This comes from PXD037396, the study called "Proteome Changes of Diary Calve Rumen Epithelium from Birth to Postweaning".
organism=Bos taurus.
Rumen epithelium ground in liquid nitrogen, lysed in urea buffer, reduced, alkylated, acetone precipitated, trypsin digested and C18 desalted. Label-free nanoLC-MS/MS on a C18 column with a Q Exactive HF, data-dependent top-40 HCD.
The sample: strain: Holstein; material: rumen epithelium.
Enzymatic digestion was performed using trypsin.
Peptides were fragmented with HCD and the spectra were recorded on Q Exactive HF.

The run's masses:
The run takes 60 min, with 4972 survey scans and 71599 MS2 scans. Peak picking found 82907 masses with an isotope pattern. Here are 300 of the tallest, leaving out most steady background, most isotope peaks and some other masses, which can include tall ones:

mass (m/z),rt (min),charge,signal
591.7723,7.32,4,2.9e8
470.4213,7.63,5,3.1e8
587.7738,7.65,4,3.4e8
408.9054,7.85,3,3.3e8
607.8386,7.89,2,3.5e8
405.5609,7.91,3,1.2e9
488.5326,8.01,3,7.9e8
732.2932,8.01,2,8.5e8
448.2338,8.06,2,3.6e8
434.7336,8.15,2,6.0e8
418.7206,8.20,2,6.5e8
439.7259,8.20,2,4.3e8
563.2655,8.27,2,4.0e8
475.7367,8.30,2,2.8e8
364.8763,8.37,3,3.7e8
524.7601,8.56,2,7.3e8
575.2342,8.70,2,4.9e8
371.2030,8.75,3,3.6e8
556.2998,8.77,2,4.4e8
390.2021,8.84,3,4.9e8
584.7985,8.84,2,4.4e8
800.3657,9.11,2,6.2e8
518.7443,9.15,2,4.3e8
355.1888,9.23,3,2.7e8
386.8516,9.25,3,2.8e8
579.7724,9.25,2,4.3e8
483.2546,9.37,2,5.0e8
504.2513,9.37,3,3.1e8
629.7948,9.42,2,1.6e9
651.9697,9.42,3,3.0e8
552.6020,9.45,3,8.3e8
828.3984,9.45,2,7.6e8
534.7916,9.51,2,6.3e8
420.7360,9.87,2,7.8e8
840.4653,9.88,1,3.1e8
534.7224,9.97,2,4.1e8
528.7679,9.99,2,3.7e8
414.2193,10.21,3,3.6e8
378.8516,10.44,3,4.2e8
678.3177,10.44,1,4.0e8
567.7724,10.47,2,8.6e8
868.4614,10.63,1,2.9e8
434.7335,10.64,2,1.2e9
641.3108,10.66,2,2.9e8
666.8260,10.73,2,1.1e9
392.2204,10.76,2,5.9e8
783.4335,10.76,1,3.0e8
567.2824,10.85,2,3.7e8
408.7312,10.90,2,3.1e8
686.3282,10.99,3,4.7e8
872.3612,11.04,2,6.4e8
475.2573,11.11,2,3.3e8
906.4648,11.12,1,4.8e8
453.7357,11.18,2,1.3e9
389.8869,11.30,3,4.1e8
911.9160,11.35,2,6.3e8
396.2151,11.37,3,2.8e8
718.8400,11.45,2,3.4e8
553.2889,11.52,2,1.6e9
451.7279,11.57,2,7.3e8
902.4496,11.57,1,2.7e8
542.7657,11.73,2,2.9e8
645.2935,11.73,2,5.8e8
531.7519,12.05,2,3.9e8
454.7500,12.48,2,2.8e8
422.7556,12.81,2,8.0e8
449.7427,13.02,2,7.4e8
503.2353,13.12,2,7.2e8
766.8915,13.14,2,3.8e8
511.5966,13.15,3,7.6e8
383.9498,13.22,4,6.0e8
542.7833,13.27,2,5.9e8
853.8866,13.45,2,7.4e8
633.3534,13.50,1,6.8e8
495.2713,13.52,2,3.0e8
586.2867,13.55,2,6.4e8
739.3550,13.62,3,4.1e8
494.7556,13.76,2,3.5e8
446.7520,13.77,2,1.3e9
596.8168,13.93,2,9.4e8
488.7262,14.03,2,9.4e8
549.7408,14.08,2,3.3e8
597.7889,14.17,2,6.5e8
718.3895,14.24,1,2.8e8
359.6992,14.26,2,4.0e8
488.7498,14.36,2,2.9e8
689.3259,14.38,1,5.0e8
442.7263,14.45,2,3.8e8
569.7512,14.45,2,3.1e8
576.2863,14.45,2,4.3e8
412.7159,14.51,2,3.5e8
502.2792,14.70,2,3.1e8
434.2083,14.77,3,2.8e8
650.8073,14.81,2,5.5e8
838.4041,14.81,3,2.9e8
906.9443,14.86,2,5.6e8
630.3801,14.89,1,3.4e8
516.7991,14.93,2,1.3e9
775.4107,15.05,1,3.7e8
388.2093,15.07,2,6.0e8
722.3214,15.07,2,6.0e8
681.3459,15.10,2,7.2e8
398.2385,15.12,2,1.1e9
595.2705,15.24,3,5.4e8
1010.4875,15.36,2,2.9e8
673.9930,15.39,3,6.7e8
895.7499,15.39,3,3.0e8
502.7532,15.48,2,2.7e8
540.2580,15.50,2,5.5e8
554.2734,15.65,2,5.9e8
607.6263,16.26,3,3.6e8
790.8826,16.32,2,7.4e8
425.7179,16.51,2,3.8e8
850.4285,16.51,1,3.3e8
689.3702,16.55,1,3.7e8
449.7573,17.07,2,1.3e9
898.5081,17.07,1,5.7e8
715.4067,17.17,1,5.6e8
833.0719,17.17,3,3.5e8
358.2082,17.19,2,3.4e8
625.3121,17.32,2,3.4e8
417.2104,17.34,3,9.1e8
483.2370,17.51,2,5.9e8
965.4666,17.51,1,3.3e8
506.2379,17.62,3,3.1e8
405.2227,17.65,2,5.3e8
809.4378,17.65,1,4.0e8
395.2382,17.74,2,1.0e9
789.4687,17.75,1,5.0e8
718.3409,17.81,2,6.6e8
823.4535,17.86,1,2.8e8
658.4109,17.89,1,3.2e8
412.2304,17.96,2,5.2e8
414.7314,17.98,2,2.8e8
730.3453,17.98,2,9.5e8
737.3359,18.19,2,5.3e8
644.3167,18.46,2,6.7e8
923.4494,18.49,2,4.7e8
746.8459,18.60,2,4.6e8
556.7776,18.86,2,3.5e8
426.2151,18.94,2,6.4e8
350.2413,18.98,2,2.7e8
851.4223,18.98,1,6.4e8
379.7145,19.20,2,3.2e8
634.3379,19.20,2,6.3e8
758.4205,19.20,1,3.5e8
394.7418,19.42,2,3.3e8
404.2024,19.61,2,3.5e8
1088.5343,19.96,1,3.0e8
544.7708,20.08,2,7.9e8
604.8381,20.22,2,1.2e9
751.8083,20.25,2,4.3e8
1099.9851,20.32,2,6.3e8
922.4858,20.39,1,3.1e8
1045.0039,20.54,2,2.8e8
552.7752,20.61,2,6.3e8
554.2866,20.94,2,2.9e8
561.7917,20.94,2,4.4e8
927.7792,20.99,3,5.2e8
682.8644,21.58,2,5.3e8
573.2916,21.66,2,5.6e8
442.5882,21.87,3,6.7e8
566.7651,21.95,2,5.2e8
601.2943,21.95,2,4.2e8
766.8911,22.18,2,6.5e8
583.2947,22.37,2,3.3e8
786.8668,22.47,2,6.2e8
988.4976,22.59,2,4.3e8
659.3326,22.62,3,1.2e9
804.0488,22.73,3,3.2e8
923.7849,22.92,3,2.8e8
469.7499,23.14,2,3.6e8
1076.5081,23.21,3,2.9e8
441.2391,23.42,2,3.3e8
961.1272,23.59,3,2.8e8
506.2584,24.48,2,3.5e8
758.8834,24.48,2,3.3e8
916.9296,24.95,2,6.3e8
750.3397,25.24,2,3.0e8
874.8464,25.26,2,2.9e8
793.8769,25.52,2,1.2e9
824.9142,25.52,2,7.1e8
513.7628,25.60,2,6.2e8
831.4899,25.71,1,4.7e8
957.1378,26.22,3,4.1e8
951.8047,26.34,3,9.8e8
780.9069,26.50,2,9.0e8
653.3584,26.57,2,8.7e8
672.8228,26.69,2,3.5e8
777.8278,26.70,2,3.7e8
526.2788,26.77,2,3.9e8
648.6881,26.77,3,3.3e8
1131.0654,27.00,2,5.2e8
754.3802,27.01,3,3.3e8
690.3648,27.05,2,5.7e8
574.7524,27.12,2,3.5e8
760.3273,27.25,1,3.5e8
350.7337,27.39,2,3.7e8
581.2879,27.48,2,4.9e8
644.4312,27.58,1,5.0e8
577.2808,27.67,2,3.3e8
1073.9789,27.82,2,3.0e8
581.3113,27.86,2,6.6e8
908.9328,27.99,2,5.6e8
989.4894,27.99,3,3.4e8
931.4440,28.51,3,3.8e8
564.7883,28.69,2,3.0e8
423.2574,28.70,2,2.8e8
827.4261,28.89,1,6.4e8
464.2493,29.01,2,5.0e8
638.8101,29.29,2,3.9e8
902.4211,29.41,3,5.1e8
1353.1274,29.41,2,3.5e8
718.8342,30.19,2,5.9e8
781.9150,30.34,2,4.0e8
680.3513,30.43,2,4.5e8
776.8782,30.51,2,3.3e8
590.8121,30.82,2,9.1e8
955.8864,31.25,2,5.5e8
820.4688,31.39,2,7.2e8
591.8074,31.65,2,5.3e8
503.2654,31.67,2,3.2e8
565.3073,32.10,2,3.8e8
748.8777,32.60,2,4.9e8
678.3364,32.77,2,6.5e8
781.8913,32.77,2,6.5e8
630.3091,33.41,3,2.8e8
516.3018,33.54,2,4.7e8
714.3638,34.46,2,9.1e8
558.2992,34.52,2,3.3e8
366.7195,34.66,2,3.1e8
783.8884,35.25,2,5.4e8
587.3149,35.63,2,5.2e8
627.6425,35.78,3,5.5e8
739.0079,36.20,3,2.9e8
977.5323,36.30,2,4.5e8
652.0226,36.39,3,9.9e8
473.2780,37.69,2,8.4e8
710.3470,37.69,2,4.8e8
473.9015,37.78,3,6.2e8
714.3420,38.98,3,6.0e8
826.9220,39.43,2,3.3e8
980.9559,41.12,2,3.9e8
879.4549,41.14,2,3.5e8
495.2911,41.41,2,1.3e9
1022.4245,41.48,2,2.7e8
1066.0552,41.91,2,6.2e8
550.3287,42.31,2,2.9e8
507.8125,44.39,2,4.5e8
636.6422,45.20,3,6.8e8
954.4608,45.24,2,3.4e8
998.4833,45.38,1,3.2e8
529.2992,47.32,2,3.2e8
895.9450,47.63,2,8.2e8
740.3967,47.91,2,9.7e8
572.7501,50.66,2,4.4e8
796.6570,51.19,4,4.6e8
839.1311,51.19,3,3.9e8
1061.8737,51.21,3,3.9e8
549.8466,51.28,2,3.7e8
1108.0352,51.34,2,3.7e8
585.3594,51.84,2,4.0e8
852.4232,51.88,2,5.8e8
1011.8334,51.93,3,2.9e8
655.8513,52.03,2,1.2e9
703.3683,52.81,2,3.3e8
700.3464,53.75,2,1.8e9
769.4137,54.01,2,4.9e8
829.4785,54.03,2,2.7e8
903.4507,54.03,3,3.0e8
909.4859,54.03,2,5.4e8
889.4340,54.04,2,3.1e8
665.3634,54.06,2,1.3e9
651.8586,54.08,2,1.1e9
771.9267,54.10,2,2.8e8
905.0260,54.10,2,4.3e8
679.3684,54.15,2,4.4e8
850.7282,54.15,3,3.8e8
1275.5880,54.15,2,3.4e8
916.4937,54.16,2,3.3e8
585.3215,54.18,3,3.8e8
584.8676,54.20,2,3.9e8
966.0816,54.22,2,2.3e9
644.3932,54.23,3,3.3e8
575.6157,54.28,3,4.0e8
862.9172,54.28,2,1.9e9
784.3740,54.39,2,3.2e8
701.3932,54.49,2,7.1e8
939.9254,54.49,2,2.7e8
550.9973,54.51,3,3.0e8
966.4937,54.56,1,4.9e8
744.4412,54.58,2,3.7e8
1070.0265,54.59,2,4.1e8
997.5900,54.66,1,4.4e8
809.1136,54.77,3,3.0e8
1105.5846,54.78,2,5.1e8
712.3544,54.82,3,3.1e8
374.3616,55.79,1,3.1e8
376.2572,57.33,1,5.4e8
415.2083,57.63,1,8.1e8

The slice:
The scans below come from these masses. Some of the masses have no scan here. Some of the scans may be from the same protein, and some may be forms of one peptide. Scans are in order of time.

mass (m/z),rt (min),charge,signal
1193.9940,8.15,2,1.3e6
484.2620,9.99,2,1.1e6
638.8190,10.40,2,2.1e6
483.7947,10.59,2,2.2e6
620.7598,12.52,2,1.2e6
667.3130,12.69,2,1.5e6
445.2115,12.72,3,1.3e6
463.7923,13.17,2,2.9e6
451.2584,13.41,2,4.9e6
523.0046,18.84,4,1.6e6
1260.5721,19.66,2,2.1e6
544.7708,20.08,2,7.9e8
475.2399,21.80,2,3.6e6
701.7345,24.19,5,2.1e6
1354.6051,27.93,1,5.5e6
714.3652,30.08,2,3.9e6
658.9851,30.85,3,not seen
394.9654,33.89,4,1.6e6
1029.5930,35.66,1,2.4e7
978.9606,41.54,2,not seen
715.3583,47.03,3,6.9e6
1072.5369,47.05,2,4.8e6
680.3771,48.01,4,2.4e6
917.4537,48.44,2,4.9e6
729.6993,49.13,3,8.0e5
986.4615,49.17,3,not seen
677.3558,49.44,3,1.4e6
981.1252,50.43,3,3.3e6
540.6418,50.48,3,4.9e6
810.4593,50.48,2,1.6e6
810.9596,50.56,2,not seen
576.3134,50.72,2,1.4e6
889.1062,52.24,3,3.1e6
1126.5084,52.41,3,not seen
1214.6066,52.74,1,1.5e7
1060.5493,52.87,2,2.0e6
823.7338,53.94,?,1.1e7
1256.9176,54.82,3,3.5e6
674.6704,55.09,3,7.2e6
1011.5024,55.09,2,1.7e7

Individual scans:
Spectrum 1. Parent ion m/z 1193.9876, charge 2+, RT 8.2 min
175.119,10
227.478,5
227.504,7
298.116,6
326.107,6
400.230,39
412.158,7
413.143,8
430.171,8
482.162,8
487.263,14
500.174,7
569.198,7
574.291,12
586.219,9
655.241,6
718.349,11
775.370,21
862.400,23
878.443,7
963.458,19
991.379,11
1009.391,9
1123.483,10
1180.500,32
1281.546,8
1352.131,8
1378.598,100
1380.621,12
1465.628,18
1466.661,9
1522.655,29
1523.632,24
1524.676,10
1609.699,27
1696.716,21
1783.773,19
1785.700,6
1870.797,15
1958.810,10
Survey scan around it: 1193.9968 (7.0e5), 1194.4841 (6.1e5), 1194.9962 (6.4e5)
Annotated peaks: 175.12: y1 +R, 400.23: y4 +PGA, 487.26: y5 +S, 574.29: y6 +S, 718.35: y8 +GS, 775.37: y9 +G, 862.40: y10 +S, 963.46: y11 +T, 1123.48: y12 +C(cam), 1180.50: y13 +G, 1281.55: y14 +T, 1378.60: y15 +P, 1465.63: y16 +S, 1522.66: y17 +G, 1609.70: y18 +S, 1696.72: y19 +S, 1783.77: y20 +S, 1870.80: y21 +S, 430.17: b6, 1009.39: b13, 326.11: b5-NH3, 412.16: b6-H2O, 413.14: b6-NH3, 500.17: b7-NH3, 586.22: b8-H2O, 991.38: b13-H2O
Rank 1: GGGGNSSSSSSGSPTGC(cam)TSGGSSSPGAR
Match confidence: almost certain, 99%
Source protein: Aspartyl/asparaginyl beta-hydroxylase (ASPH, Q28056)

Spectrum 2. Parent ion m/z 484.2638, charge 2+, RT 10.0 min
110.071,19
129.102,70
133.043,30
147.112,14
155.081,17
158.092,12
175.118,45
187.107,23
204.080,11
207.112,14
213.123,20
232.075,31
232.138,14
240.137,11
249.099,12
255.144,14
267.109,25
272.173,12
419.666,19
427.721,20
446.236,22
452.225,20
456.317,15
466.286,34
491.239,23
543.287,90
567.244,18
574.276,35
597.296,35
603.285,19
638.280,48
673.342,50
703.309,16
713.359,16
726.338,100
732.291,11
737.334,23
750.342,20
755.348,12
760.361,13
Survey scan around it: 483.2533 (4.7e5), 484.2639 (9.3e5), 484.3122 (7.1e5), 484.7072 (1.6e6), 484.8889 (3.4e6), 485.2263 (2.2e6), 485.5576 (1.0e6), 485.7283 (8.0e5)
Annotated peaks: 175.12: y1 +R, 597.30: y5, 726.34: y6 +E, 427.72: y7++ +K, 158.09: y1-NH3
Rank 1: LKETSSFR
Match confidence: highly likely, 85%
Could also be: something else (less likely, 15%)
Source protein: Microtubule actin crosslinking factor 1 (MACF1, A0AAA9S484)

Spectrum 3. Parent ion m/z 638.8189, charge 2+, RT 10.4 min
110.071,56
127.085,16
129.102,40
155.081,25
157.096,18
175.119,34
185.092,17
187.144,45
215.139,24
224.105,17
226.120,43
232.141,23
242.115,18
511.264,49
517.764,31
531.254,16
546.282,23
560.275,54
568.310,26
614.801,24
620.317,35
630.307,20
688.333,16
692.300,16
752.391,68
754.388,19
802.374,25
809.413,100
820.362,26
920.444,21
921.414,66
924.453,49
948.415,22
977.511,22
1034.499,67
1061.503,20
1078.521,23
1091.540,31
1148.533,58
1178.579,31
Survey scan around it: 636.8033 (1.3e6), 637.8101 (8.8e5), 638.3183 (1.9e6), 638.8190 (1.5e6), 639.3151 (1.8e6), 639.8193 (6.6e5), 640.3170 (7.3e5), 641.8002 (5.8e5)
Annotated peaks: 175.12: y1 +R, 692.30: y5, 820.36: y6 +Q, 921.41: y7 +T, 1034.50: y8 +L, 1148.53: y9 +N, 226.12: b2-NH3, 568.31: b5-NH3, 630.31: precursor-NH3++
Rank 1: KNLTQEEMQR
Match confidence: almost certain, 99%
Source protein: Eukaryotic translation initiation factor 3 subunit A (EIF3A, E1B7R4)
Likely also present: LRQEIYSSHNQPSSGGR, 3+, precursor 639.32. Ions: 232.14: y2, 560.28: y6, 688.33: y7, 802.37: y8, 977.51: b8

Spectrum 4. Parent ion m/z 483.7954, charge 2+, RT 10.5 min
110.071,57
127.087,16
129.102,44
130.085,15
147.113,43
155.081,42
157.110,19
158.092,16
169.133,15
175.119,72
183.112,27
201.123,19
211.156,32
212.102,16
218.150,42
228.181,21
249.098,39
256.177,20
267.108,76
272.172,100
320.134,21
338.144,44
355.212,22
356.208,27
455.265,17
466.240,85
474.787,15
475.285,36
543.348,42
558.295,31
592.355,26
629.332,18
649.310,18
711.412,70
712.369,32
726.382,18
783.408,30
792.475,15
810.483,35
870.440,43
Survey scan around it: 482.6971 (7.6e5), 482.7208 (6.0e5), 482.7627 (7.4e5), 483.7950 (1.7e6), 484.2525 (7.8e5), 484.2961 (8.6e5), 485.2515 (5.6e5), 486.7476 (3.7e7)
Annotated peaks: 175.12: y1 +R, 711.41: y7, 356.21: y7++, 810.48: y8 +V, 256.18: b2 +RV, 592.36: b6, 792.48: b8 +LS, 158.09: y1-NH3, 228.18: a2, 474.79: precursor-H2O++, 475.29: precursor-NH3++
Rank 1: RVPPAALSR
Match confidence: almost certain, 99%
Source protein: Eukaryotic translation initiation factor 3 subunit A (EIF3A, E1B7R4)

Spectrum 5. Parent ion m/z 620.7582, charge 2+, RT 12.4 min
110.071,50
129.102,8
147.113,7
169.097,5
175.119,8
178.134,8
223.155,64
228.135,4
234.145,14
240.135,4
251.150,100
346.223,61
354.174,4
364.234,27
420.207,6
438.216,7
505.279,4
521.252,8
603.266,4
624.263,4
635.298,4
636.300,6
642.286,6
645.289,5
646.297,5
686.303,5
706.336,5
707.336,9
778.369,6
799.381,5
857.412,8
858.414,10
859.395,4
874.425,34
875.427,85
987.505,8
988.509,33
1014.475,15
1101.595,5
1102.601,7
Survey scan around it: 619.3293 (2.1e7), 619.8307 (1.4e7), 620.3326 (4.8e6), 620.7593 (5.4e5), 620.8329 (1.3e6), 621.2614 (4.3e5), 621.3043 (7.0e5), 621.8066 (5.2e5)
Annotated peaks: 147.11: y1 +K, 129.10: y1-H2O
Rank 1: VNSGC(cam)MAMENK
Match confidence: about even, 60%
Could also be: something else (about even, 40%)
Source protein: Microtubule actin crosslinking factor 1 (MACF1, A0AAA9S484), if the peptide is right
Likely also present: HLIPAANTGESK, 2+, precursor 619.33. Ions: 234.15: y2, 251.15: b2, 364.23: b3, 420.21: y4, 635.30: y6, 706.34: y7, 874.43: y9, 987.51: y10

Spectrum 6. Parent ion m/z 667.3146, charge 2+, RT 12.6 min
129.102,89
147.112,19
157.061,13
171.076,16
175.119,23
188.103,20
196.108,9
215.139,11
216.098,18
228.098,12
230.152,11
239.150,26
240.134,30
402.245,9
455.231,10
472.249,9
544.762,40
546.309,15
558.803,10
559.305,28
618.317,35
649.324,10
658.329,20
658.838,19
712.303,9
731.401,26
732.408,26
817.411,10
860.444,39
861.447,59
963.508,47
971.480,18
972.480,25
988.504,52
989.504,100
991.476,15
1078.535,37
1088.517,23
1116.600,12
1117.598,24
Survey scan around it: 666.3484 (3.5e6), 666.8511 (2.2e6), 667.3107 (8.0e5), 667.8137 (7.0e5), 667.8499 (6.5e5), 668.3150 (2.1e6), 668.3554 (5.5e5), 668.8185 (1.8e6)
Annotated peaks: 147.11: y1 +K, 991.48: y8, 1088.52: y9 +P, 544.76: y9++, 129.10: y1-H2O, 157.06: b2-H2O, 228.10: b3-H2O
Rank 1: SSAPGEYHQVMK
Match confidence: highly likely, 90%
Source protein: Microtubule actin crosslinking factor 1 (MACF1, A0AAA9S484)
Likely also present: NTKQEISEINR, 2+, precursor 666.35. Ions: 175.12: y1, 216.10: b2, 402.25: y3, 472.25: b4, 618.32: y5, 731.40: y6, 860.44: y7, 988.50: y8, 1116.60: y9

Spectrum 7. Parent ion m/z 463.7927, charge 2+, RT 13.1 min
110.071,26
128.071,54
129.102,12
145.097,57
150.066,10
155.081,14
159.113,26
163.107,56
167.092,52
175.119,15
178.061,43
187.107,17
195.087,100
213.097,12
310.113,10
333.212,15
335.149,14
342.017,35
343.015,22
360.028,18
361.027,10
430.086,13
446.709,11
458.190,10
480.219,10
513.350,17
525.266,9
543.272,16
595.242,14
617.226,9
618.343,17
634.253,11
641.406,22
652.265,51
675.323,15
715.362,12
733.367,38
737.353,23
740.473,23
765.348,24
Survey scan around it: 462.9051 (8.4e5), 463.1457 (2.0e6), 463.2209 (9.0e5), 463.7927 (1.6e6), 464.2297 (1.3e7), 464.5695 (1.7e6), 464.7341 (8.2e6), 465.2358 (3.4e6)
Annotated peaks: 175.12: y1 +R, 513.35: y4 +LKP, 641.41: y5 +Q, 740.47: y6 +V, 187.11: b2 +SV, 159.11: a2
Rank 1: SVVQLKPR
Match confidence: highly likely, 90%
Source protein: Microtubule actin crosslinking factor 1 (MACF1, A0AAA9S484)

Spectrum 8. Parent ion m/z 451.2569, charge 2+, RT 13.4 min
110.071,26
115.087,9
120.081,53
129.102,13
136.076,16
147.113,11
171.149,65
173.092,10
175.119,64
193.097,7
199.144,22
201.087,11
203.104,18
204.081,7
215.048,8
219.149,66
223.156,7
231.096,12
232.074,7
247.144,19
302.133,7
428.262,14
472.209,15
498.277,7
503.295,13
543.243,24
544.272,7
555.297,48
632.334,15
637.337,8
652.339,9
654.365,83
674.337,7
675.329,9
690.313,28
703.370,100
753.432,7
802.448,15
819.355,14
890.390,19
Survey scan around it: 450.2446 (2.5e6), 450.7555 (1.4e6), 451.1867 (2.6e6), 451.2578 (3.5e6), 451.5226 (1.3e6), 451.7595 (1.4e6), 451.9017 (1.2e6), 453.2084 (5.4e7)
Annotated peaks: 175.12: y1 +R, 503.30: y4 +QLS, 632.33: y5 +E, 703.37: y6 +A, 802.45: y7 +V, 199.14: b2 +VV, 171.15: a2
Rank 1: VVAEQLSR
Match confidence: highly likely, 95%
Source protein: Microtubule actin crosslinking factor 1 (MACF1, A0AAA9S484)
Likely also present: AC(cam)TEAEFAC(cam)HR, 3+, precursor 451.19. Ions: 232.07: b2, 472.21: y3, 543.24: y4, 690.31: y5, 819.36: y6, 890.39: y7

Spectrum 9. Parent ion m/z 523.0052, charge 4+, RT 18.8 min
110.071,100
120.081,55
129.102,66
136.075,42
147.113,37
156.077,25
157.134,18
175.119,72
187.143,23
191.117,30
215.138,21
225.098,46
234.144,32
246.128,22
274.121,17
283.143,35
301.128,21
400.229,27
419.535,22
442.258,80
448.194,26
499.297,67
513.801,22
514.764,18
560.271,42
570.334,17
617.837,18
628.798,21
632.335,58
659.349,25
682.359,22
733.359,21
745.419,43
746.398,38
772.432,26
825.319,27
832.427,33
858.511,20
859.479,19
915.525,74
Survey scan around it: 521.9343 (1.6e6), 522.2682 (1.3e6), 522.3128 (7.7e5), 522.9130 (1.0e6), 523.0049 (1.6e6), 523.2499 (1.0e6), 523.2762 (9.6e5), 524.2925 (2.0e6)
Annotated peaks: 175.12: y1 +R, 499.30: y4 +PNI, 442.26: y7++ +LRD, 617.84: y10++ +HVD, 682.36: y11++ +E, 225.10: b2 +SH, 110.07: H immonium
Rank 1: SHNQMQEHVDLRDPNIR
Match confidence: highly likely, 90%
Source protein: Collagen alpha-1(VI) chain (COL6A1, E1BI98)

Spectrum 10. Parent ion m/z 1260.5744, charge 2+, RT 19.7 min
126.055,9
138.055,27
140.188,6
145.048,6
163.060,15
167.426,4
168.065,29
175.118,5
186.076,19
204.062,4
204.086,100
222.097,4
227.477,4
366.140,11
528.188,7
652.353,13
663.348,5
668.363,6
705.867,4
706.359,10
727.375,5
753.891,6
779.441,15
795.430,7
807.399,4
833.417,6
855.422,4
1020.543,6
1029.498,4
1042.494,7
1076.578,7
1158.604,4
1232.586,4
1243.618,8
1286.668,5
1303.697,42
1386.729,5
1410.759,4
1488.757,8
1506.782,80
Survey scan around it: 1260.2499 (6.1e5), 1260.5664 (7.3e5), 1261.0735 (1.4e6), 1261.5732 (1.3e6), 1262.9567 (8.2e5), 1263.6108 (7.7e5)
Annotated peaks: 663.35: y5, 1076.58: y9, 1029.50: b9, 138.06: ox HexNAc fragment, 168.07: ox HexNAc-2H2O, 186.08: ox HexNAc-H2O, 204.09: ox HexNAc, 366.14: ox HexHexNAc, 528.19: ox Hex2HexNAc, 652.35: Y0++, 753.89: Y1++, 855.42: Y2++, 1303.70: Y0, 1506.78: Y1
Rank 1: N(HexNAc2Hex5)ITAQIC(cam)IDKK
Match confidence: highly likely, 90%
Source protein: Collagen alpha-1(VI) chain (COL6A1, E1BI98)

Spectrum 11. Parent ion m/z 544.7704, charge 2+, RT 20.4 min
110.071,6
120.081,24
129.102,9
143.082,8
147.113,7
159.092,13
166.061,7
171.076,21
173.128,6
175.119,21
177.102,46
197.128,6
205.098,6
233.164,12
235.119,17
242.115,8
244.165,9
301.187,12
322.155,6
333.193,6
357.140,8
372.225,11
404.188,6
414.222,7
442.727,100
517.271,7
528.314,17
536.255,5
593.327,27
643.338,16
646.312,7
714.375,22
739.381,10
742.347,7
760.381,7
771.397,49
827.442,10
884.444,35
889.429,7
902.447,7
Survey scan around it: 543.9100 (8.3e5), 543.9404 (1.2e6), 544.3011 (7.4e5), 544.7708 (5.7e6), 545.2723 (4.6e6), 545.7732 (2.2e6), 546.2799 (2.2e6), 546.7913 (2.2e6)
Annotated peaks: 175.12: y1 +R, 739.38: y6, 902.45: y7 +Y, 593.33: y5-NH3, 884.44: y7-H2O, 442.73: y7-H2O++, 322.16: a2, 536.26: precursor-NH3++, 110.07: H immonium, 159.09: W immonium
Rank 1: WYELGHQR
Match confidence: highly likely, 90%
Source protein: Aspartyl/asparaginyl beta-hydroxylase (ASPH, Q28056)

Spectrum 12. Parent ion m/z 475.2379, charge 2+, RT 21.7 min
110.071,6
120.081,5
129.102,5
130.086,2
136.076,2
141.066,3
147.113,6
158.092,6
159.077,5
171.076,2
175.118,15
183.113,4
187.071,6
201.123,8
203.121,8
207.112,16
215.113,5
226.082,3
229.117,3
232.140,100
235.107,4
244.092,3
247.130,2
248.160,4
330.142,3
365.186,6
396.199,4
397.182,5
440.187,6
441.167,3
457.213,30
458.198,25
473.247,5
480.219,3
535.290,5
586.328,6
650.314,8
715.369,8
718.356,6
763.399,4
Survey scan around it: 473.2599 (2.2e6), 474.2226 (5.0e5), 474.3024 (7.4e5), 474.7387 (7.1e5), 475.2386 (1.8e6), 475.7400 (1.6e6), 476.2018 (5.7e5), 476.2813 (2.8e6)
Annotated peaks: 147.11: y1 +K, 365.19: y3 +SM, 535.29: y5 +AV, 650.31: y6 +D, 763.40: y7 +L, 187.07: b2 +AD, 129.10: y1-H2O, 130.09: y1-NH3, 159.08: a2
Rank 1: ADLDAVSMK
Match confidence: highly likely, 90%
Source protein: Microtubule actin crosslinking factor 1 (MACF1, A0AAA9S484)

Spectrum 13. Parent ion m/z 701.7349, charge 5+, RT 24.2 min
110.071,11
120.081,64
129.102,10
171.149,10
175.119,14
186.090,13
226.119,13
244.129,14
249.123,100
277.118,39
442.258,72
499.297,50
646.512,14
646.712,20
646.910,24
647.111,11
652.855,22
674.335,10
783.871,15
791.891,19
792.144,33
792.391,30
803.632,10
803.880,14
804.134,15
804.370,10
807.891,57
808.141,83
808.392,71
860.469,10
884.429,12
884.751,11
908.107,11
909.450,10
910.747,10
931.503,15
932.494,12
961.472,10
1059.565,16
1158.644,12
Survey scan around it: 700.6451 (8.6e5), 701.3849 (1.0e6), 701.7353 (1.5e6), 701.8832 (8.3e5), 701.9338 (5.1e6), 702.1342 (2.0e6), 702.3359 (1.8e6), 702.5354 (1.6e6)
Relative to scan 9, this peptide measures about 1415.65 Da heavier. The peaks in common include scan 9's y1, y4 and y7++.
Annotated peaks: 175.12: y1 +R, 499.30: y4 +PNI, 442.26: y7++ +LRD, 884.43: y22+++, 908.11: y23+++ +A, 646.51: y28^5, 277.12: b2 +FE, 803.88: b15-H2O++, 804.37: b15-NH3++, 249.12: a2, 110.07: H immonium, 120.08: F immonium, 646.71: y28^5 13C, 646.91: y28^5 13C2, 647.11: y28^5 13C3
Rank 1: FEPGQSHAGVVQYSHNQM(ox)QEHVDLRDPNIR
Match confidence: about even, 60%
Could also be: something else (about even, 40%)
Source protein: Collagen alpha-1(VI) chain (COL6A1, E1BI98), if the peptide is right

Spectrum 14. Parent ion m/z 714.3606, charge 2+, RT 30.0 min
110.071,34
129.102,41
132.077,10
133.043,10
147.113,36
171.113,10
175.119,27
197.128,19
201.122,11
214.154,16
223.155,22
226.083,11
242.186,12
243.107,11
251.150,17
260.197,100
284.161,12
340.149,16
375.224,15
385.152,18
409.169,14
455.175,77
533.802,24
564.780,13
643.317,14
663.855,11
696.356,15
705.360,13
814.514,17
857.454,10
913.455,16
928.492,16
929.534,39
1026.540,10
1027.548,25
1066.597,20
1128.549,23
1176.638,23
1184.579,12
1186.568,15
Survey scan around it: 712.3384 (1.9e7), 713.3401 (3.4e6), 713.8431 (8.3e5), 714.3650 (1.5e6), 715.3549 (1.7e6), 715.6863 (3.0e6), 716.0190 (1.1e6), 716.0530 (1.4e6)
Annotated peaks: 147.11: y1 +K, 260.20: y2 +L, 913.46: y7, 1026.54: y8 +L, 1186.57: y9 +C(cam), 129.10: y1-H2O, 242.19: y2-H2O, 385.15: b3-NH3, 214.15: a2, 705.36: precursor-H2O++, 110.07: H immonium, 133.04: C(cam) immonium
Rank 1: QLC(cam)LC(cam)VEQHLK
Match confidence: almost certain, 99%
Source protein: Microtubule actin crosslinking factor 1 (MACF1, A0AAA9S484)

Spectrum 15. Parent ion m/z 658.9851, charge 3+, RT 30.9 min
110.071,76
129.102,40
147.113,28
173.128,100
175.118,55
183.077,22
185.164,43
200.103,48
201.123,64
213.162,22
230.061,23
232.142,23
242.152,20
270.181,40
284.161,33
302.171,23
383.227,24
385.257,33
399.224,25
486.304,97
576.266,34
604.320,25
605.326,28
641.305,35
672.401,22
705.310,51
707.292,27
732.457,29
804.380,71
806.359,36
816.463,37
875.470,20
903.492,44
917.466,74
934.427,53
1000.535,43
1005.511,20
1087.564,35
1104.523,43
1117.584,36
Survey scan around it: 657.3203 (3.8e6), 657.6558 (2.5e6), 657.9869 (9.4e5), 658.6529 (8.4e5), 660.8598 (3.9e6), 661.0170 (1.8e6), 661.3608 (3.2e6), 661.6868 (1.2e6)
Annotated peaks: 175.12: y1 +R, 486.30: y4 +PTL, 672.40: y6 +SV, 816.46: y8 +GS, 903.49: y9 +S, 1000.54: y10 +P, 1087.56: y11 +S, 284.16: int(SVP), 110.07: H immonium
Rank 1: C(cam)N(deam)SFLHQSPSGSSVPTLR
Match confidence: about even, 45%
Could also be: C(cam)NSFLHQSPSGSSVPTLR via the M+1 peak (about even, 40%); something else (less likely, 15%)
The 1 Da shift has two readings: isotope or deamidation.
Source protein: Microtubule actin crosslinking factor 1 (MACF1, A0AAA9S484)

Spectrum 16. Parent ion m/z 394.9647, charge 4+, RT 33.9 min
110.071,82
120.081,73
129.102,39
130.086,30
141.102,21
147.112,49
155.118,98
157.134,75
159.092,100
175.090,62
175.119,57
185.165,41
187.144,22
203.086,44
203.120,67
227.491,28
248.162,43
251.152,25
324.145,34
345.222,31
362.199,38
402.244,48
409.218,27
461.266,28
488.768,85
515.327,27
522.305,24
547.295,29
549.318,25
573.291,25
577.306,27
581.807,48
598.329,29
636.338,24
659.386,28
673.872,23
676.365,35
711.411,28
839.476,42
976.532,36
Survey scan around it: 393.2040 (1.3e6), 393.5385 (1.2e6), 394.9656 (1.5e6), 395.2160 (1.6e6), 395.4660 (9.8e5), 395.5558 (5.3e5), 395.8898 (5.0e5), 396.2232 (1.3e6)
Annotated peaks: 147.11: y1 +K, 248.16: y2 +T, 362.20: y3 +N, 461.27: y4 +V, 598.33: y5 +H, 711.41: y6 +L, 839.48: y7 +Q, 976.53: y8 +H, 488.77: y8++, 581.81: y9++ +W, 673.87: y11++ +AL, 129.10: y1-H2O, 130.09: y1-NH3, 573.29: y9-NH3++, 203.12: a2, 175.09: int(MA-CO), 203.09: int(MA), 324.15: int(WH), 110.07: H immonium, 159.09: W immonium
Rank 1: VMALWHQLHVNTK
Match confidence: almost certain, 99%
Source protein: Microtubule actin crosslinking factor 1 (MACF1, A0AAA9S484)

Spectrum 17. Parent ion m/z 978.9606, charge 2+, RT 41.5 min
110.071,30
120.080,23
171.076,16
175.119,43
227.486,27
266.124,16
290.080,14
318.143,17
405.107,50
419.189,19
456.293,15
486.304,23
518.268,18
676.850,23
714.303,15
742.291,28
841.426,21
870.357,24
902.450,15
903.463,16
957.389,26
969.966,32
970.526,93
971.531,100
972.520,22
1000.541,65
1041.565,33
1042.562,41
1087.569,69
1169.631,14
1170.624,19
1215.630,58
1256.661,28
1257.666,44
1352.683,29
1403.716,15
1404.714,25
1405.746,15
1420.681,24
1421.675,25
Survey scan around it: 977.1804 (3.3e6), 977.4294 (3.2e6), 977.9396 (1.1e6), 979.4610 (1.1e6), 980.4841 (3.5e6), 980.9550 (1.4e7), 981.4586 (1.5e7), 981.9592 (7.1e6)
Annotated peaks: 175.12: y1 +R, 486.30: y4 +PTL, 1000.54: y10, 1087.57: y11 +S, 1215.63: y12 +Q, 1352.68: y13 +H, 676.85: y13++, 742.29: b6, 870.36: b7 +Q, 957.39: b8 +S, 841.43: y16-H2O++, 714.30: a6, 969.97: precursor-H2O++, 266.12: int(HQ), 110.07: H immonium, 120.08: F immonium
Rank 1: C(cam)N(-nh3)SFLHQSPSGSSVPTLR
Match confidence: less likely, 35%
Could also be: something else (more likely than not, 65%)
Source protein: Microtubule actin crosslinking factor 1 (MACF1, A0AAA9S484), if the peptide is right

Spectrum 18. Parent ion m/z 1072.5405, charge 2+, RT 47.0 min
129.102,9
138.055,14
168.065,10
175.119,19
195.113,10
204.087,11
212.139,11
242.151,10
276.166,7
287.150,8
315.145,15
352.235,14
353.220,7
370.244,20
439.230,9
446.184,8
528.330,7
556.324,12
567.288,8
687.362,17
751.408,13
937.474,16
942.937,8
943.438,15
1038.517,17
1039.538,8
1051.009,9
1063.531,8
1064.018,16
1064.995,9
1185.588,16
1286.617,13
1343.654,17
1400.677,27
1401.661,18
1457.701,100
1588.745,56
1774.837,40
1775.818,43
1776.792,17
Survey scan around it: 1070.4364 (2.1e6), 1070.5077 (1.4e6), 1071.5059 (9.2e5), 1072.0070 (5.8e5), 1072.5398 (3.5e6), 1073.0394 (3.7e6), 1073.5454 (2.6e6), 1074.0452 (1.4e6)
Annotated peaks: 175.12: y1 +R, 276.17: y2 +T, 439.23: y3 +Y, 567.29: y4 +Q, 751.41: y6 +AL, 937.47: y8 +GE, 1038.52: y9 +T, 1185.59: y10 +F, 1343.65: y12 +GT, 1400.68: y13 +G, 1457.70: y14 +G, 1588.75: y15 +M, 370.24: b3 +KLQ, 556.32: b4 +W, 687.36: b5 +M, 942.94: y17-H2O++, 943.44: y17-NH3++, 352.24: b3-H2O, 353.22: b3-NH3, 528.33: a4, 1063.53: precursor-H2O++, 1064.02: precursor-NH3++, 242.15: int(LQ), 287.15: int(QW-CO), 315.15: int(QW), 446.18: int(QWM)
Rank 1: KLQWMGGGTFTGEALQYTR
Match confidence: highly likely, 90%
Source protein: Collagen alpha-1(VI) chain (COL6A1, E1BI98)

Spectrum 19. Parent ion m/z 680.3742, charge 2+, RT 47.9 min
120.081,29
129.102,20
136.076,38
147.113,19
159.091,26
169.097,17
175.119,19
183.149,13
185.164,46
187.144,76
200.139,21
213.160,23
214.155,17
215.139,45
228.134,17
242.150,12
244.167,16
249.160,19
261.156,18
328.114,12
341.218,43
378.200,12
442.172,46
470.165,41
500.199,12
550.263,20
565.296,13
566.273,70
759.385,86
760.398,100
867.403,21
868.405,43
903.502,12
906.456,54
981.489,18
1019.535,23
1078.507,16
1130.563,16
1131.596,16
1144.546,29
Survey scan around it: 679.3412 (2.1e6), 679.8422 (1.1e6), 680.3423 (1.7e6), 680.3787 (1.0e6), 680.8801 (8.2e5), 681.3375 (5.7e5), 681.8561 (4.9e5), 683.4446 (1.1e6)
Annotated peaks: 147.11: y1 +K, 759.39: y7, 906.46: y8 +F, 1019.54: y9 +L, 213.16: b2 +LV, 341.22: b3 +Q, 129.10: y1-H2O, 1130.56: y10-NH3, 565.30: y10-H2O++, 185.16: a2, 328.11: int(PDD), 500.20: int(PDDTA), 120.08: F immonium
Rank 1: LVQLFPDDTALK
Match confidence: highly likely, 90%
Source protein: Aspartyl/asparaginyl beta-hydroxylase (ASPH, Q28056)

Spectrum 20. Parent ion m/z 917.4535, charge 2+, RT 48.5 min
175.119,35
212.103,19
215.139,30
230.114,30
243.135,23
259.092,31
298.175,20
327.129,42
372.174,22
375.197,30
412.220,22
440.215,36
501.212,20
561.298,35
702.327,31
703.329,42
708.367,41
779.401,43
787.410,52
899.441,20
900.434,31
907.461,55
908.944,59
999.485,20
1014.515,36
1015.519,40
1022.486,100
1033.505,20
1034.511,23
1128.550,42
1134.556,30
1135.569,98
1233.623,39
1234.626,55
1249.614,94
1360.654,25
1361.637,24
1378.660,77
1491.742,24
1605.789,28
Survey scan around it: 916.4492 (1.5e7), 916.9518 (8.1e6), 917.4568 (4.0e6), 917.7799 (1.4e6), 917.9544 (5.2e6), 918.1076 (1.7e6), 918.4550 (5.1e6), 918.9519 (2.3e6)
Annotated peaks: 1034.51: y9, 1135.57: y10 +T, 1234.63: y11 +V, 243.14: b2 +EL, 372.17: b3 +E, 501.21: b4 +E, 215.14: a2, 908.94: precursor-NH3++
Rank 1: ELEEVVTSALQ(deam)QETEK
Match confidence: less likely, 35%
Could also be: ELEEVVTSALQQ(deam)ETEK (less likely, 30%); something else (less likely, 35%)
Same sequence; the site is what is uncertain.
Source protein: Microtubule actin crosslinking factor 1 (MACF1, A0AAA9S484), if the peptide is right

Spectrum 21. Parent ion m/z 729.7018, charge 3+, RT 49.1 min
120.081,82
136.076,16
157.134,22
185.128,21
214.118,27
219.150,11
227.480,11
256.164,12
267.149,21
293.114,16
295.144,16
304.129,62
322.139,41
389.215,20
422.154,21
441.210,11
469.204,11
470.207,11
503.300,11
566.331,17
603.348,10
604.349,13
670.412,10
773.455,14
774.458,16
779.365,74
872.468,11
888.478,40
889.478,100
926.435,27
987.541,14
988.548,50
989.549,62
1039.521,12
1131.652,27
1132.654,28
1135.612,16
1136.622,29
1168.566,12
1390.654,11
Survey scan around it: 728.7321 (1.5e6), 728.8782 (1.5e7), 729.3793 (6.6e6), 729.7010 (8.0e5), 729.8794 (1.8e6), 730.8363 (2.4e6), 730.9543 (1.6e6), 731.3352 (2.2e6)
Annotated peaks: 1390.65: y12, 185.13: b2 +AL, 256.16: b3 +A, 157.13: a2, 120.08: F immonium
Rank 1: ALALDEAISQSAQITEFHDK
Match confidence: about even, 60%
Could also be: something else (about even, 40%)
Source protein: Microtubule actin crosslinking factor 1 (MACF1, A0AAA9S484), if the peptide is right

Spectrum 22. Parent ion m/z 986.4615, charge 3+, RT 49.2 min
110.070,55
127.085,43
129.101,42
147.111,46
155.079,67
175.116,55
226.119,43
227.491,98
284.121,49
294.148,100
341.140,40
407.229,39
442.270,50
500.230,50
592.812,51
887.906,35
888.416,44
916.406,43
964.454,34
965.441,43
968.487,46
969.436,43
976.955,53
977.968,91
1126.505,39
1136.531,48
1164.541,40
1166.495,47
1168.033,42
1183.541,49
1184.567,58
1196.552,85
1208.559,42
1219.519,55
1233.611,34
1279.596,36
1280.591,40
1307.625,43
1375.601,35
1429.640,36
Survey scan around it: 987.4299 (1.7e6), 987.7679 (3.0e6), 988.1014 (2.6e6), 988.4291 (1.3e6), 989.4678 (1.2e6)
Annotated peaks: 147.11: y1 +K, 294.15: y2 +M(ox), 407.23: y3 +I, 1279.60: y10, 887.91: y15++, 916.41: y16++ +G, 1168.03: y21++, 1196.55: y22++ +G, 155.08: b2 +GP, 284.12: b3 +E, 341.14: b4 +G, 1126.51: b12, 1183.54: b13 +G, 1280.59: b14 +P, 1219.52: b24++, 129.10: y1-H2O, 1166.50: b13-NH3, 1375.60: b15-H2O, 127.09: a2, 110.07: H immonium
Rank 1: GPEGPQGPP(ox)GHVGPP(ox)GP(ox)DEC(cam)EILDIIM(ox)K
Match confidence: less likely, 20%
Could also be: GPEGPQGPP(ox)GHVGP(ox)P(ox)GPDEC(cam)EILDIIM(ox)K (less likely, 15%); something else (more likely than not, 65%)
Same sequence; the site is what is uncertain.
Source protein: Collagen alpha-1(VI) chain (COL6A1, E1BI98), if the peptide is right

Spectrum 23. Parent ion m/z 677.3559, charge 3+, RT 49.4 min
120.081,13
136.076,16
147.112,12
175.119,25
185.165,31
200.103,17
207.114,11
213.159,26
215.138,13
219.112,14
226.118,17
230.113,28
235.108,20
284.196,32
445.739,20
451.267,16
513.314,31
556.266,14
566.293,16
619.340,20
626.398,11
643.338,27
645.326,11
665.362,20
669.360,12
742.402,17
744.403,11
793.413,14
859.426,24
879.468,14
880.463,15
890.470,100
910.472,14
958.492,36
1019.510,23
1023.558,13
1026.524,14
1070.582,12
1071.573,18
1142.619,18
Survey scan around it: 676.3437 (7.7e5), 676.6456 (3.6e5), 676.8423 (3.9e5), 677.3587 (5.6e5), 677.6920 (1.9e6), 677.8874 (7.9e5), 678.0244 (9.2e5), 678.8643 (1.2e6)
Annotated peaks: 175.12: y1 +R, 451.27: y3 +YL, 566.29: y4 +D, 665.36: y5 +V, 793.41: y6 +Q, 890.47: y7 +P, 445.74: y7++, 1019.51: y8 +E, 200.10: b2 +AQ, 556.27: b5 +QEV, 669.36: b6 +L, 880.46: b8-H2O, 136.08: Y immonium
Rank 1: AQQEVLQTLEPQVDYLR
Match confidence: almost certain, 99%
Source protein: Microtubule actin crosslinking factor 1 (MACF1, A0AAA9S484)
Likely also present: LVAIVDVIDQNR, 2+, precursor 677.89. Ions: 213.16: b2, 284.20: b3, 645.33: y5, 744.40: y6, 859.43: y7, 958.49: y8, 1071.57: y9, 1142.62: y10

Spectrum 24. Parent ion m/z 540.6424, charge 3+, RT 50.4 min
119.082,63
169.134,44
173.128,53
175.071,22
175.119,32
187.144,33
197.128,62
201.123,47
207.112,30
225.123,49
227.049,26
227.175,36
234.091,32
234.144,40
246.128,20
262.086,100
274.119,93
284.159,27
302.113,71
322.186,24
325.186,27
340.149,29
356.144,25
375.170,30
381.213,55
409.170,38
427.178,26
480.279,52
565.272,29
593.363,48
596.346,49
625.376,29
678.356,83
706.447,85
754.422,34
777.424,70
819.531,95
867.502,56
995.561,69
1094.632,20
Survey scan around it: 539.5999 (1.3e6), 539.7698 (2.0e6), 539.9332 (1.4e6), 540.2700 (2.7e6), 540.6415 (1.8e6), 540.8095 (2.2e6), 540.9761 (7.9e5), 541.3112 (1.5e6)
Annotated peaks: 175.12: y1 +R, 625.38: y5, 754.42: y6 +E, 867.50: y7 +L, 1094.63: y9 +VQ, 596.35: y10++ +P, 201.12: b2 +VT, 173.13: a2, 325.19: int(PVQ)
Rank 1: VTLDPVQLESHLLR
Match confidence: almost certain, 99%
Source protein: Microtubule actin crosslinking factor 1 (MACF1, A0AAA9S484)

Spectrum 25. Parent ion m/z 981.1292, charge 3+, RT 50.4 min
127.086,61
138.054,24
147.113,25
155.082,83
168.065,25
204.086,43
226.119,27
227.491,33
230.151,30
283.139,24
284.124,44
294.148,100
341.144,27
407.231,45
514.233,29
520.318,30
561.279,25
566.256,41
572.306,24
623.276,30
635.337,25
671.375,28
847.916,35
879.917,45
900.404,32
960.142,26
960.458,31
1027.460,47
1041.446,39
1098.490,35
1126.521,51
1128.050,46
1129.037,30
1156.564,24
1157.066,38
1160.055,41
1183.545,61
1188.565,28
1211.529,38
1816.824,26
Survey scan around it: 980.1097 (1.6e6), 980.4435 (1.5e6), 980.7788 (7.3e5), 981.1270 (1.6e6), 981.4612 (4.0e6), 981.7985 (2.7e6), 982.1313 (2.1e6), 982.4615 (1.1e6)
Annotated peaks: 147.11: y1 +K, 294.15: y2 +M(ox), 407.23: y3 +I, 520.32: y4 +I, 635.34: y5 +D, 879.92: y15++, 1160.06: y21++, 1188.57: y22++ +G, 155.08: b2 +GP, 284.12: b3 +E, 341.14: b4 +G, 566.26: b6 +PQ, 623.28: b7 +G, 1027.46: b11, 514.23: b11++, 1126.52: b12 +V, 1183.55: b13 +G, 1211.53: b24++, 230.15: y2-CH4SO, 847.92: y15-CH4SO++, 1128.05: y21-CH4SO++, 1156.56: y22-CH4SO++, 127.09: a2, 226.12: int(PQ), 283.14: int(GPQ), 561.28: int(PP(ox)GHVG), 1157.07: y22-CH4SO++ 13C
Rank 1: GPEGPQGPP(ox)GHVGPP(ox)GPDEC(cam)EILDIIM(ox)K
Match confidence: less likely, 30%
Could also be: something else (more likely than not, 70%)
Source protein: Collagen alpha-1(VI) chain (COL6A1, E1BI98), if the peptide is right

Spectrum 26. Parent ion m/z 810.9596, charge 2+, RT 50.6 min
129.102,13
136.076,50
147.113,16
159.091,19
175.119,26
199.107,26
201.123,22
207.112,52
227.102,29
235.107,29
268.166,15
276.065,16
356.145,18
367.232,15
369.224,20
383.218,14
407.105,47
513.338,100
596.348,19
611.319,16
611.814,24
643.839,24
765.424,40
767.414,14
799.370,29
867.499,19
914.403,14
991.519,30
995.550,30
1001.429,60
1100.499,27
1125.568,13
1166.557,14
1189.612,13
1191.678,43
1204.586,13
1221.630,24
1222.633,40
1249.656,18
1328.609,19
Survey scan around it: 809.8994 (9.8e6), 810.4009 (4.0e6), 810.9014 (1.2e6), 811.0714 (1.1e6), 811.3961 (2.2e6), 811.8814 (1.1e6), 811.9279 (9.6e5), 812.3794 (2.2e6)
Annotated peaks: 175.12: y1 +R, 867.50: y7, 1191.68: y10 +PVQ, 596.35: y10++, 201.12: b2 +VT, 995.55: b9
Rank 1: VTLDPVQLESHLLR via the M+1 peak
Match confidence: more likely than not, 70%
Could also be: something else (less likely, 30%)
Source protein: Microtubule actin crosslinking factor 1 (MACF1, A0AAA9S484), if the peptide is right

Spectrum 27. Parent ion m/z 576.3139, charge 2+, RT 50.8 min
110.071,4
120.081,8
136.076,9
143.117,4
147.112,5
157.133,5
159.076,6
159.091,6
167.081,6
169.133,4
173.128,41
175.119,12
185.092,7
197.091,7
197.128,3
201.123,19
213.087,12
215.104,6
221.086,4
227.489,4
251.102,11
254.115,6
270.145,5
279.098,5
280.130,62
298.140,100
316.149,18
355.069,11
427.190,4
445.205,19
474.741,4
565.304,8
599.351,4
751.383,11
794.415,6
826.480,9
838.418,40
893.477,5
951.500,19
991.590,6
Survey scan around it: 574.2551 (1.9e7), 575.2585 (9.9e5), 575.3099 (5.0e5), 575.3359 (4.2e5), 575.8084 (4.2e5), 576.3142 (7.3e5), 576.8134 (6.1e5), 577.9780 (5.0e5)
Annotated peaks: 175.12: y1 +R, 565.30: y4 +NYL, 751.38: y5 +W, 838.42: y6 +S, 951.50: y7 +I, 201.12: b2 +SL, 173.13: a2, 136.08: Y immonium, 159.09: W immonium
Rank 1: SLISWNYLR
Match confidence: almost certain, 99%
Source protein: Microtubule actin crosslinking factor 1 (MACF1, A0AAA9S484)

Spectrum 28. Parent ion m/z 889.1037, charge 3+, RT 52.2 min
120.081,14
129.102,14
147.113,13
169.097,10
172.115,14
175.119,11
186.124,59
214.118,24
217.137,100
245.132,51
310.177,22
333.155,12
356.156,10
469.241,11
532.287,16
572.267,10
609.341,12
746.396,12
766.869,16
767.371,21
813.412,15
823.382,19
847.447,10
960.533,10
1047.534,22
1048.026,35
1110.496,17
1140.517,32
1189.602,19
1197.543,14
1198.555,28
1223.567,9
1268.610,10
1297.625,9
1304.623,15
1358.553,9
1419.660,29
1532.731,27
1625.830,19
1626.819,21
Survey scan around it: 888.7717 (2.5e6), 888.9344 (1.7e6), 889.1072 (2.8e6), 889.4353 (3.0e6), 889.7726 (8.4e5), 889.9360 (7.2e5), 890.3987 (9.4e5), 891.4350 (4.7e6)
Annotated peaks: 147.11: y1 +K, 572.27: y4 +YFD, 813.41: y6 +IQ, 1140.52: y9 +PDD, 1268.61: y10 +K, 1625.83: y13 +PFL, 1047.53: y18++, 214.12: b2 +NV, 129.10: y1-H2O, 186.12: a2, 356.16: int(PSGN), 469.24: int(PSGNL), 120.08: F immonium, 1048.03: y18++ 13C
Rank 1: NVNDQPSGNLPFLKPDDIQYFDK via the M+1 peak
Match confidence: more likely than not, 75%
Could also be: NVNDQPSGN(deam)LPFLKPDDIQYFDK (less likely, 10%); something else (less likely, 15%)
The 1 Da shift has two readings: isotope or deamidation.
Source protein: Splicing factor 3B subunit 1 (SF3B1, A0AAA9TIM0)

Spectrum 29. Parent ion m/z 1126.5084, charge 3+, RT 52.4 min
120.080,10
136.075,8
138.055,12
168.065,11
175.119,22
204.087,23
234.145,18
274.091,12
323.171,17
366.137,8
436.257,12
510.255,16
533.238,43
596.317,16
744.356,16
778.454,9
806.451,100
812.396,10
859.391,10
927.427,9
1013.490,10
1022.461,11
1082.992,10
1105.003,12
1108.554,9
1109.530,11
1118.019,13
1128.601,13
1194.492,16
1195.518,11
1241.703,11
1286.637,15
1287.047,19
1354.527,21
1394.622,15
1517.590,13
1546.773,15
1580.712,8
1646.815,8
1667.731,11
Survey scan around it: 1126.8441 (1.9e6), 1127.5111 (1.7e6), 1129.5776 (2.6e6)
Annotated peaks: 234.15: y2 +SK, 510.26: y4 +FE, 744.36: y6 +SF, 859.39: y7 +D, 1194.49: y10 +GDY, 1354.53: y11 +C(cam), 1517.59: y12 +Y, 596.32: b6, 806.45: b8 +PL, 1241.70: b12, 778.45: a8, 323.17: int(PPQ), 436.26: int(LPPQ), 120.08: F immonium, 136.08: Y immonium
Rank 1: KPAQGNPLPPQIFNDDQYC(cam)GDYDSFFESK
Match confidence: highly likely, 90%
Source protein: SH3 domain-binding glutamic acid-rich-like protein 2 (SH3BGRL2, A4IFC4)

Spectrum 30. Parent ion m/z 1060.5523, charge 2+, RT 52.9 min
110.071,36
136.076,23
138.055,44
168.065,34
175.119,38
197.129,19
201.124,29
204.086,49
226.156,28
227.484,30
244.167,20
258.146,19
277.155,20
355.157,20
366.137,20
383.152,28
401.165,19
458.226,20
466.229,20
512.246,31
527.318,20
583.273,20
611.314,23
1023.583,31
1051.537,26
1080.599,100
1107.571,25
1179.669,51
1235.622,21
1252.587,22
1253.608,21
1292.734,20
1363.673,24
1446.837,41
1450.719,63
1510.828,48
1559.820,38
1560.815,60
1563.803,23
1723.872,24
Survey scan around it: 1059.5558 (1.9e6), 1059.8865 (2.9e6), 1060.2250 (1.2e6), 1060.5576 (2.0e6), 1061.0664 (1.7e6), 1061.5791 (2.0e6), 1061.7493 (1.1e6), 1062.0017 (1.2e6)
Annotated peaks: 175.12: y1 +R, 1107.57: y9, 1235.62: y10 +Q, 1363.67: y11 +Q, 1450.72: y12 +S, 1563.80: y13 +L, 1051.54: precursor-H2O++
Rank 1: VLSEQLSQQTELFAEIER
Match confidence: highly likely, 90%
Source protein: Microtubule actin crosslinking factor 1 (MACF1, A0AAA9S484)

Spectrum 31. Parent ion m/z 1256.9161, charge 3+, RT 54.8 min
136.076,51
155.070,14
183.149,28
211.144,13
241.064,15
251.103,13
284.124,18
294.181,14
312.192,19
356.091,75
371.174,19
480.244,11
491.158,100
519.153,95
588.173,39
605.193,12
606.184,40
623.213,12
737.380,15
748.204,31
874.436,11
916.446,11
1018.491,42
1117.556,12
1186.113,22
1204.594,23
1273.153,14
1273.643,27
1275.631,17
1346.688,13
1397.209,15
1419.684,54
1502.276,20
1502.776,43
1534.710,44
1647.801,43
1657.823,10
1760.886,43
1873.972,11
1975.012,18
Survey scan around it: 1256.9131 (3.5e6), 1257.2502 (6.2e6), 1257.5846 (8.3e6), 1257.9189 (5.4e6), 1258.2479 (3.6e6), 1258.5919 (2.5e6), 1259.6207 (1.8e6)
Annotated peaks: 737.38: y6, 874.44: y7 +H, 1018.49: y9 +GS, 1117.56: y10 +V, 1204.59: y11 +S, 1275.63: y12 +A, 1419.68: y14 +GS, 1534.71: y15 +D, 1647.80: y16 +L, 1760.89: y17 +L, 1873.97: y18 +I, 1975.01: y19 +T, 1186.11: y23++, 1273.15: y25++ +SS, 1346.69: y26++ +F, 1397.21: y27++ +T, 1502.28: y29++ +PI, 241.06: b2 +C(pyrocam)P, 356.09: b3 +D, 519.15: b4 +Y, 606.18: b5 +S, 588.17: b5-H2O, 748.20: b6-H2O, 491.16: a4, 183.15: int(PI-CO), 211.14: int(PI), 251.10: int(YS), 284.12: int(PAD), 294.18: int(PIT-H2O), 312.19: int(PIT), 371.17: int(C(cam)PI), 623.21: int(PDYSC(cam)), 136.08: Y immonium, 1273.64: y25++ 13C, 1502.78: y29++ 13C
Rank 1: C(pyrocam)PDYSC(cam)PITFSSPADITILLDGSASVGSHNFDITK
Match confidence: more likely than not, 75%
Could also be: something else (less likely, 25%)
Source protein: Collagen alpha-1(VI) chain (COL6A1, E1BI98), if the peptide is right

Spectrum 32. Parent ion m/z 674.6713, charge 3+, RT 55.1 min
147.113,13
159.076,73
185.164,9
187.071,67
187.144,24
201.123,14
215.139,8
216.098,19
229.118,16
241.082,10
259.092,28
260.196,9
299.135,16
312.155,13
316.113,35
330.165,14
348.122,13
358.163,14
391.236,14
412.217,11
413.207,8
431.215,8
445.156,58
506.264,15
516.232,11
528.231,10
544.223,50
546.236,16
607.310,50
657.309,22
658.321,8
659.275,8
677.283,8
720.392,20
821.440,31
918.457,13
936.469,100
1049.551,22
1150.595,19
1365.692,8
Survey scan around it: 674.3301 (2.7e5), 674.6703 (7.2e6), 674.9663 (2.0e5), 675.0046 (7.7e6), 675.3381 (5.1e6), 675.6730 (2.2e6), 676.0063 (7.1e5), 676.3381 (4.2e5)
Annotated peaks: 147.11: y1 +K, 260.20: y2 +I, 391.24: y3 +M, 506.26: y4 +D, 607.31: y5 +T, 720.39: y6 +I, 821.44: y7 +T, 936.47: y8 +D, 1049.55: y9 +I, 1150.60: y10 +T, 1365.69: y12 +SQ, 187.07: b2 +DA, 316.11: b3 +E, 445.16: b4 +E, 544.22: b5 +V, 657.31: b6 +I, 159.08: a2, 516.23: a5, 187.14: int(TI-CO), 201.12: int(IS), 215.14: int(TI), 216.10: int(SQ), 229.12: int(EV), 241.08: int(EE-H2O), 259.09: int(EE), 312.16: int(TID-H2O), 330.17: int(TID), 348.12: int(TDM), 358.16: int(EEV), 431.22: int(TIDT)
Rank 1: DAEEVISQTIDTITDMIK
Match confidence: almost certain, 99%
Source protein: Collagen alpha-1(VI) chain (COL6A1, E1BI98)

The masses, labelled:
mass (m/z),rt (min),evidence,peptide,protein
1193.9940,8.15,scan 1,GGGGNSSSSSSGSPTGC(cam)TSGGSSSPGAR,ASPH
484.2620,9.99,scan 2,LKETSSFR,MACF1
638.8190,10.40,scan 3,KNLTQEEMQR,EIF3A
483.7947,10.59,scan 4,RVPPAALSR,EIF3A
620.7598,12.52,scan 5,VNSGC(cam)MAMENK (uncertain),"MACF1, if the peptide is right"
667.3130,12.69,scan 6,SSAPGEYHQVMK,MACF1
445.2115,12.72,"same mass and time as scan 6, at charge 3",SSAPGEYHQVMK,MACF1
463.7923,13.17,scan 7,SVVQLKPR,MACF1
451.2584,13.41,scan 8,VVAEQLSR,MACF1
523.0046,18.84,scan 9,SHNQMQEHVDLRDPNIR,COL6A1
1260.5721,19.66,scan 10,N(HexNAc2Hex5)ITAQIC(cam)IDKK,COL6A1
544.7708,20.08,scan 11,WYELGHQR,ASPH
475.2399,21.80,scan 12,ADLDAVSMK,MACF1
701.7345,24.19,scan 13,FEPGQSHAGVVQYSHNQM(ox)QEHVDLRDPNIR (uncertain),"COL6A1, if the peptide is right"
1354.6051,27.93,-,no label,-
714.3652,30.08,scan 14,QLC(cam)LC(cam)VEQHLK,MACF1
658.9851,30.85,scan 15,C(cam)N(deam)SFLHQSPSGSSVPTLR (uncertain),MACF1
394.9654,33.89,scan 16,VMALWHQLHVNTK,MACF1
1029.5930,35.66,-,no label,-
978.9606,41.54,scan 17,C(cam)N(-nh3)SFLHQSPSGSSVPTLR (only a guess),"MACF1, if the peptide is right"
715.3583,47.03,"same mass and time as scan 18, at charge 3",KLQWMGGGTFTGEALQYTR,COL6A1
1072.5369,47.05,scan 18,KLQWMGGGTFTGEALQYTR,COL6A1
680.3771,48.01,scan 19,LVQLFPDDTALK,ASPH
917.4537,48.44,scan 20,ELEEVVTSALQ(deam)QETEK (only a guess),"MACF1, if the peptide is right"
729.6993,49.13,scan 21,ALALDEAISQSAQITEFHDK (uncertain),"MACF1, if the peptide is right"
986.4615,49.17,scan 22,GPEGPQGPP(ox)GHVGPP(ox)GP(ox)DEC(cam)EILDIIM(ox)K (only a guess),"COL6A1, if the peptide is right"
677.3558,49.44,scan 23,AQQEVLQTLEPQVDYLR,MACF1
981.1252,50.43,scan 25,GPEGPQGPP(ox)GHVGPP(ox)GPDEC(cam)EILDIIM(ox)K (only a guess),"COL6A1, if the peptide is right"
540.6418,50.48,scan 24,VTLDPVQLESHLLR,MACF1
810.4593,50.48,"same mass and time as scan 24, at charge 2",VTLDPVQLESHLLR,MACF1
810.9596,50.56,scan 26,VTLDPVQLESHLLR via the M+1 peak (uncertain),"MACF1, if the peptide is right"
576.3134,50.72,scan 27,SLISWNYLR,MACF1
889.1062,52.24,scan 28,NVNDQPSGNLPFLKPDDIQYFDK via the M+1 peak (uncertain),SF3B1
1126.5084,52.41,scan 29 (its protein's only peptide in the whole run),KPAQGNPLPPQIFNDDQYC(cam)GDYDSFFESK,SH3BGRL2 (rests on one peptide)
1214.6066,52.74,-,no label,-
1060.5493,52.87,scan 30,VLSEQLSQQTELFAEIER,MACF1
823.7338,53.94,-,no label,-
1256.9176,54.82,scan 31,C(pyrocam)PDYSC(cam)PITFSSPADITILLDGSASVGSHNFDITK (uncertain),"COL6A1, if the peptide is right"
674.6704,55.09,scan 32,DAEEVISQTIDTITDMIK,COL6A1
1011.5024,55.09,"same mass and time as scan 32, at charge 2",DAEEVISQTIDTITDMIK,COL6A1

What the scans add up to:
- Scans 1, 11 and 19: 3 peptides of Aspartyl/asparaginyl beta-hydroxylase (ASPH, Q28056). These scans cover residues 9-36, 442-453 and 542-549 of its 754 residues.
- Scans 2, 6, 7, 8, 12, 14, 15, 16, 23, 24, 27 and 30: 12 peptides of Microtubule actin crosslinking factor 1 (MACF1, A0AAA9S484). These scans cover residues 626-633, 731-741, 812-819, 901-922, 938-949, 1064-1090, 1184-1191, 1269-1286, 4859-4872 and 4982-4998 of its 7426 residues. Scans 5, 17, 20, 21 and 26 may belong here too.
- Scans 3 and 4: 2 peptides of Eukaryotic translation initiation factor 3 subunit A (EIF3A, E1B7R4). These scans cover residues 308-317 and 1303-1311 of its 1356 residues.
- Scans 9, 10, 18 and 32: 4 peptides of Collagen alpha-1(VI) chain (COL6A1, E1BI98). These scans cover residues 223-240, 666-682, 693-711 and 803-813 of its 1027 residues. Scans 13, 22, 25 and 31 may belong here too.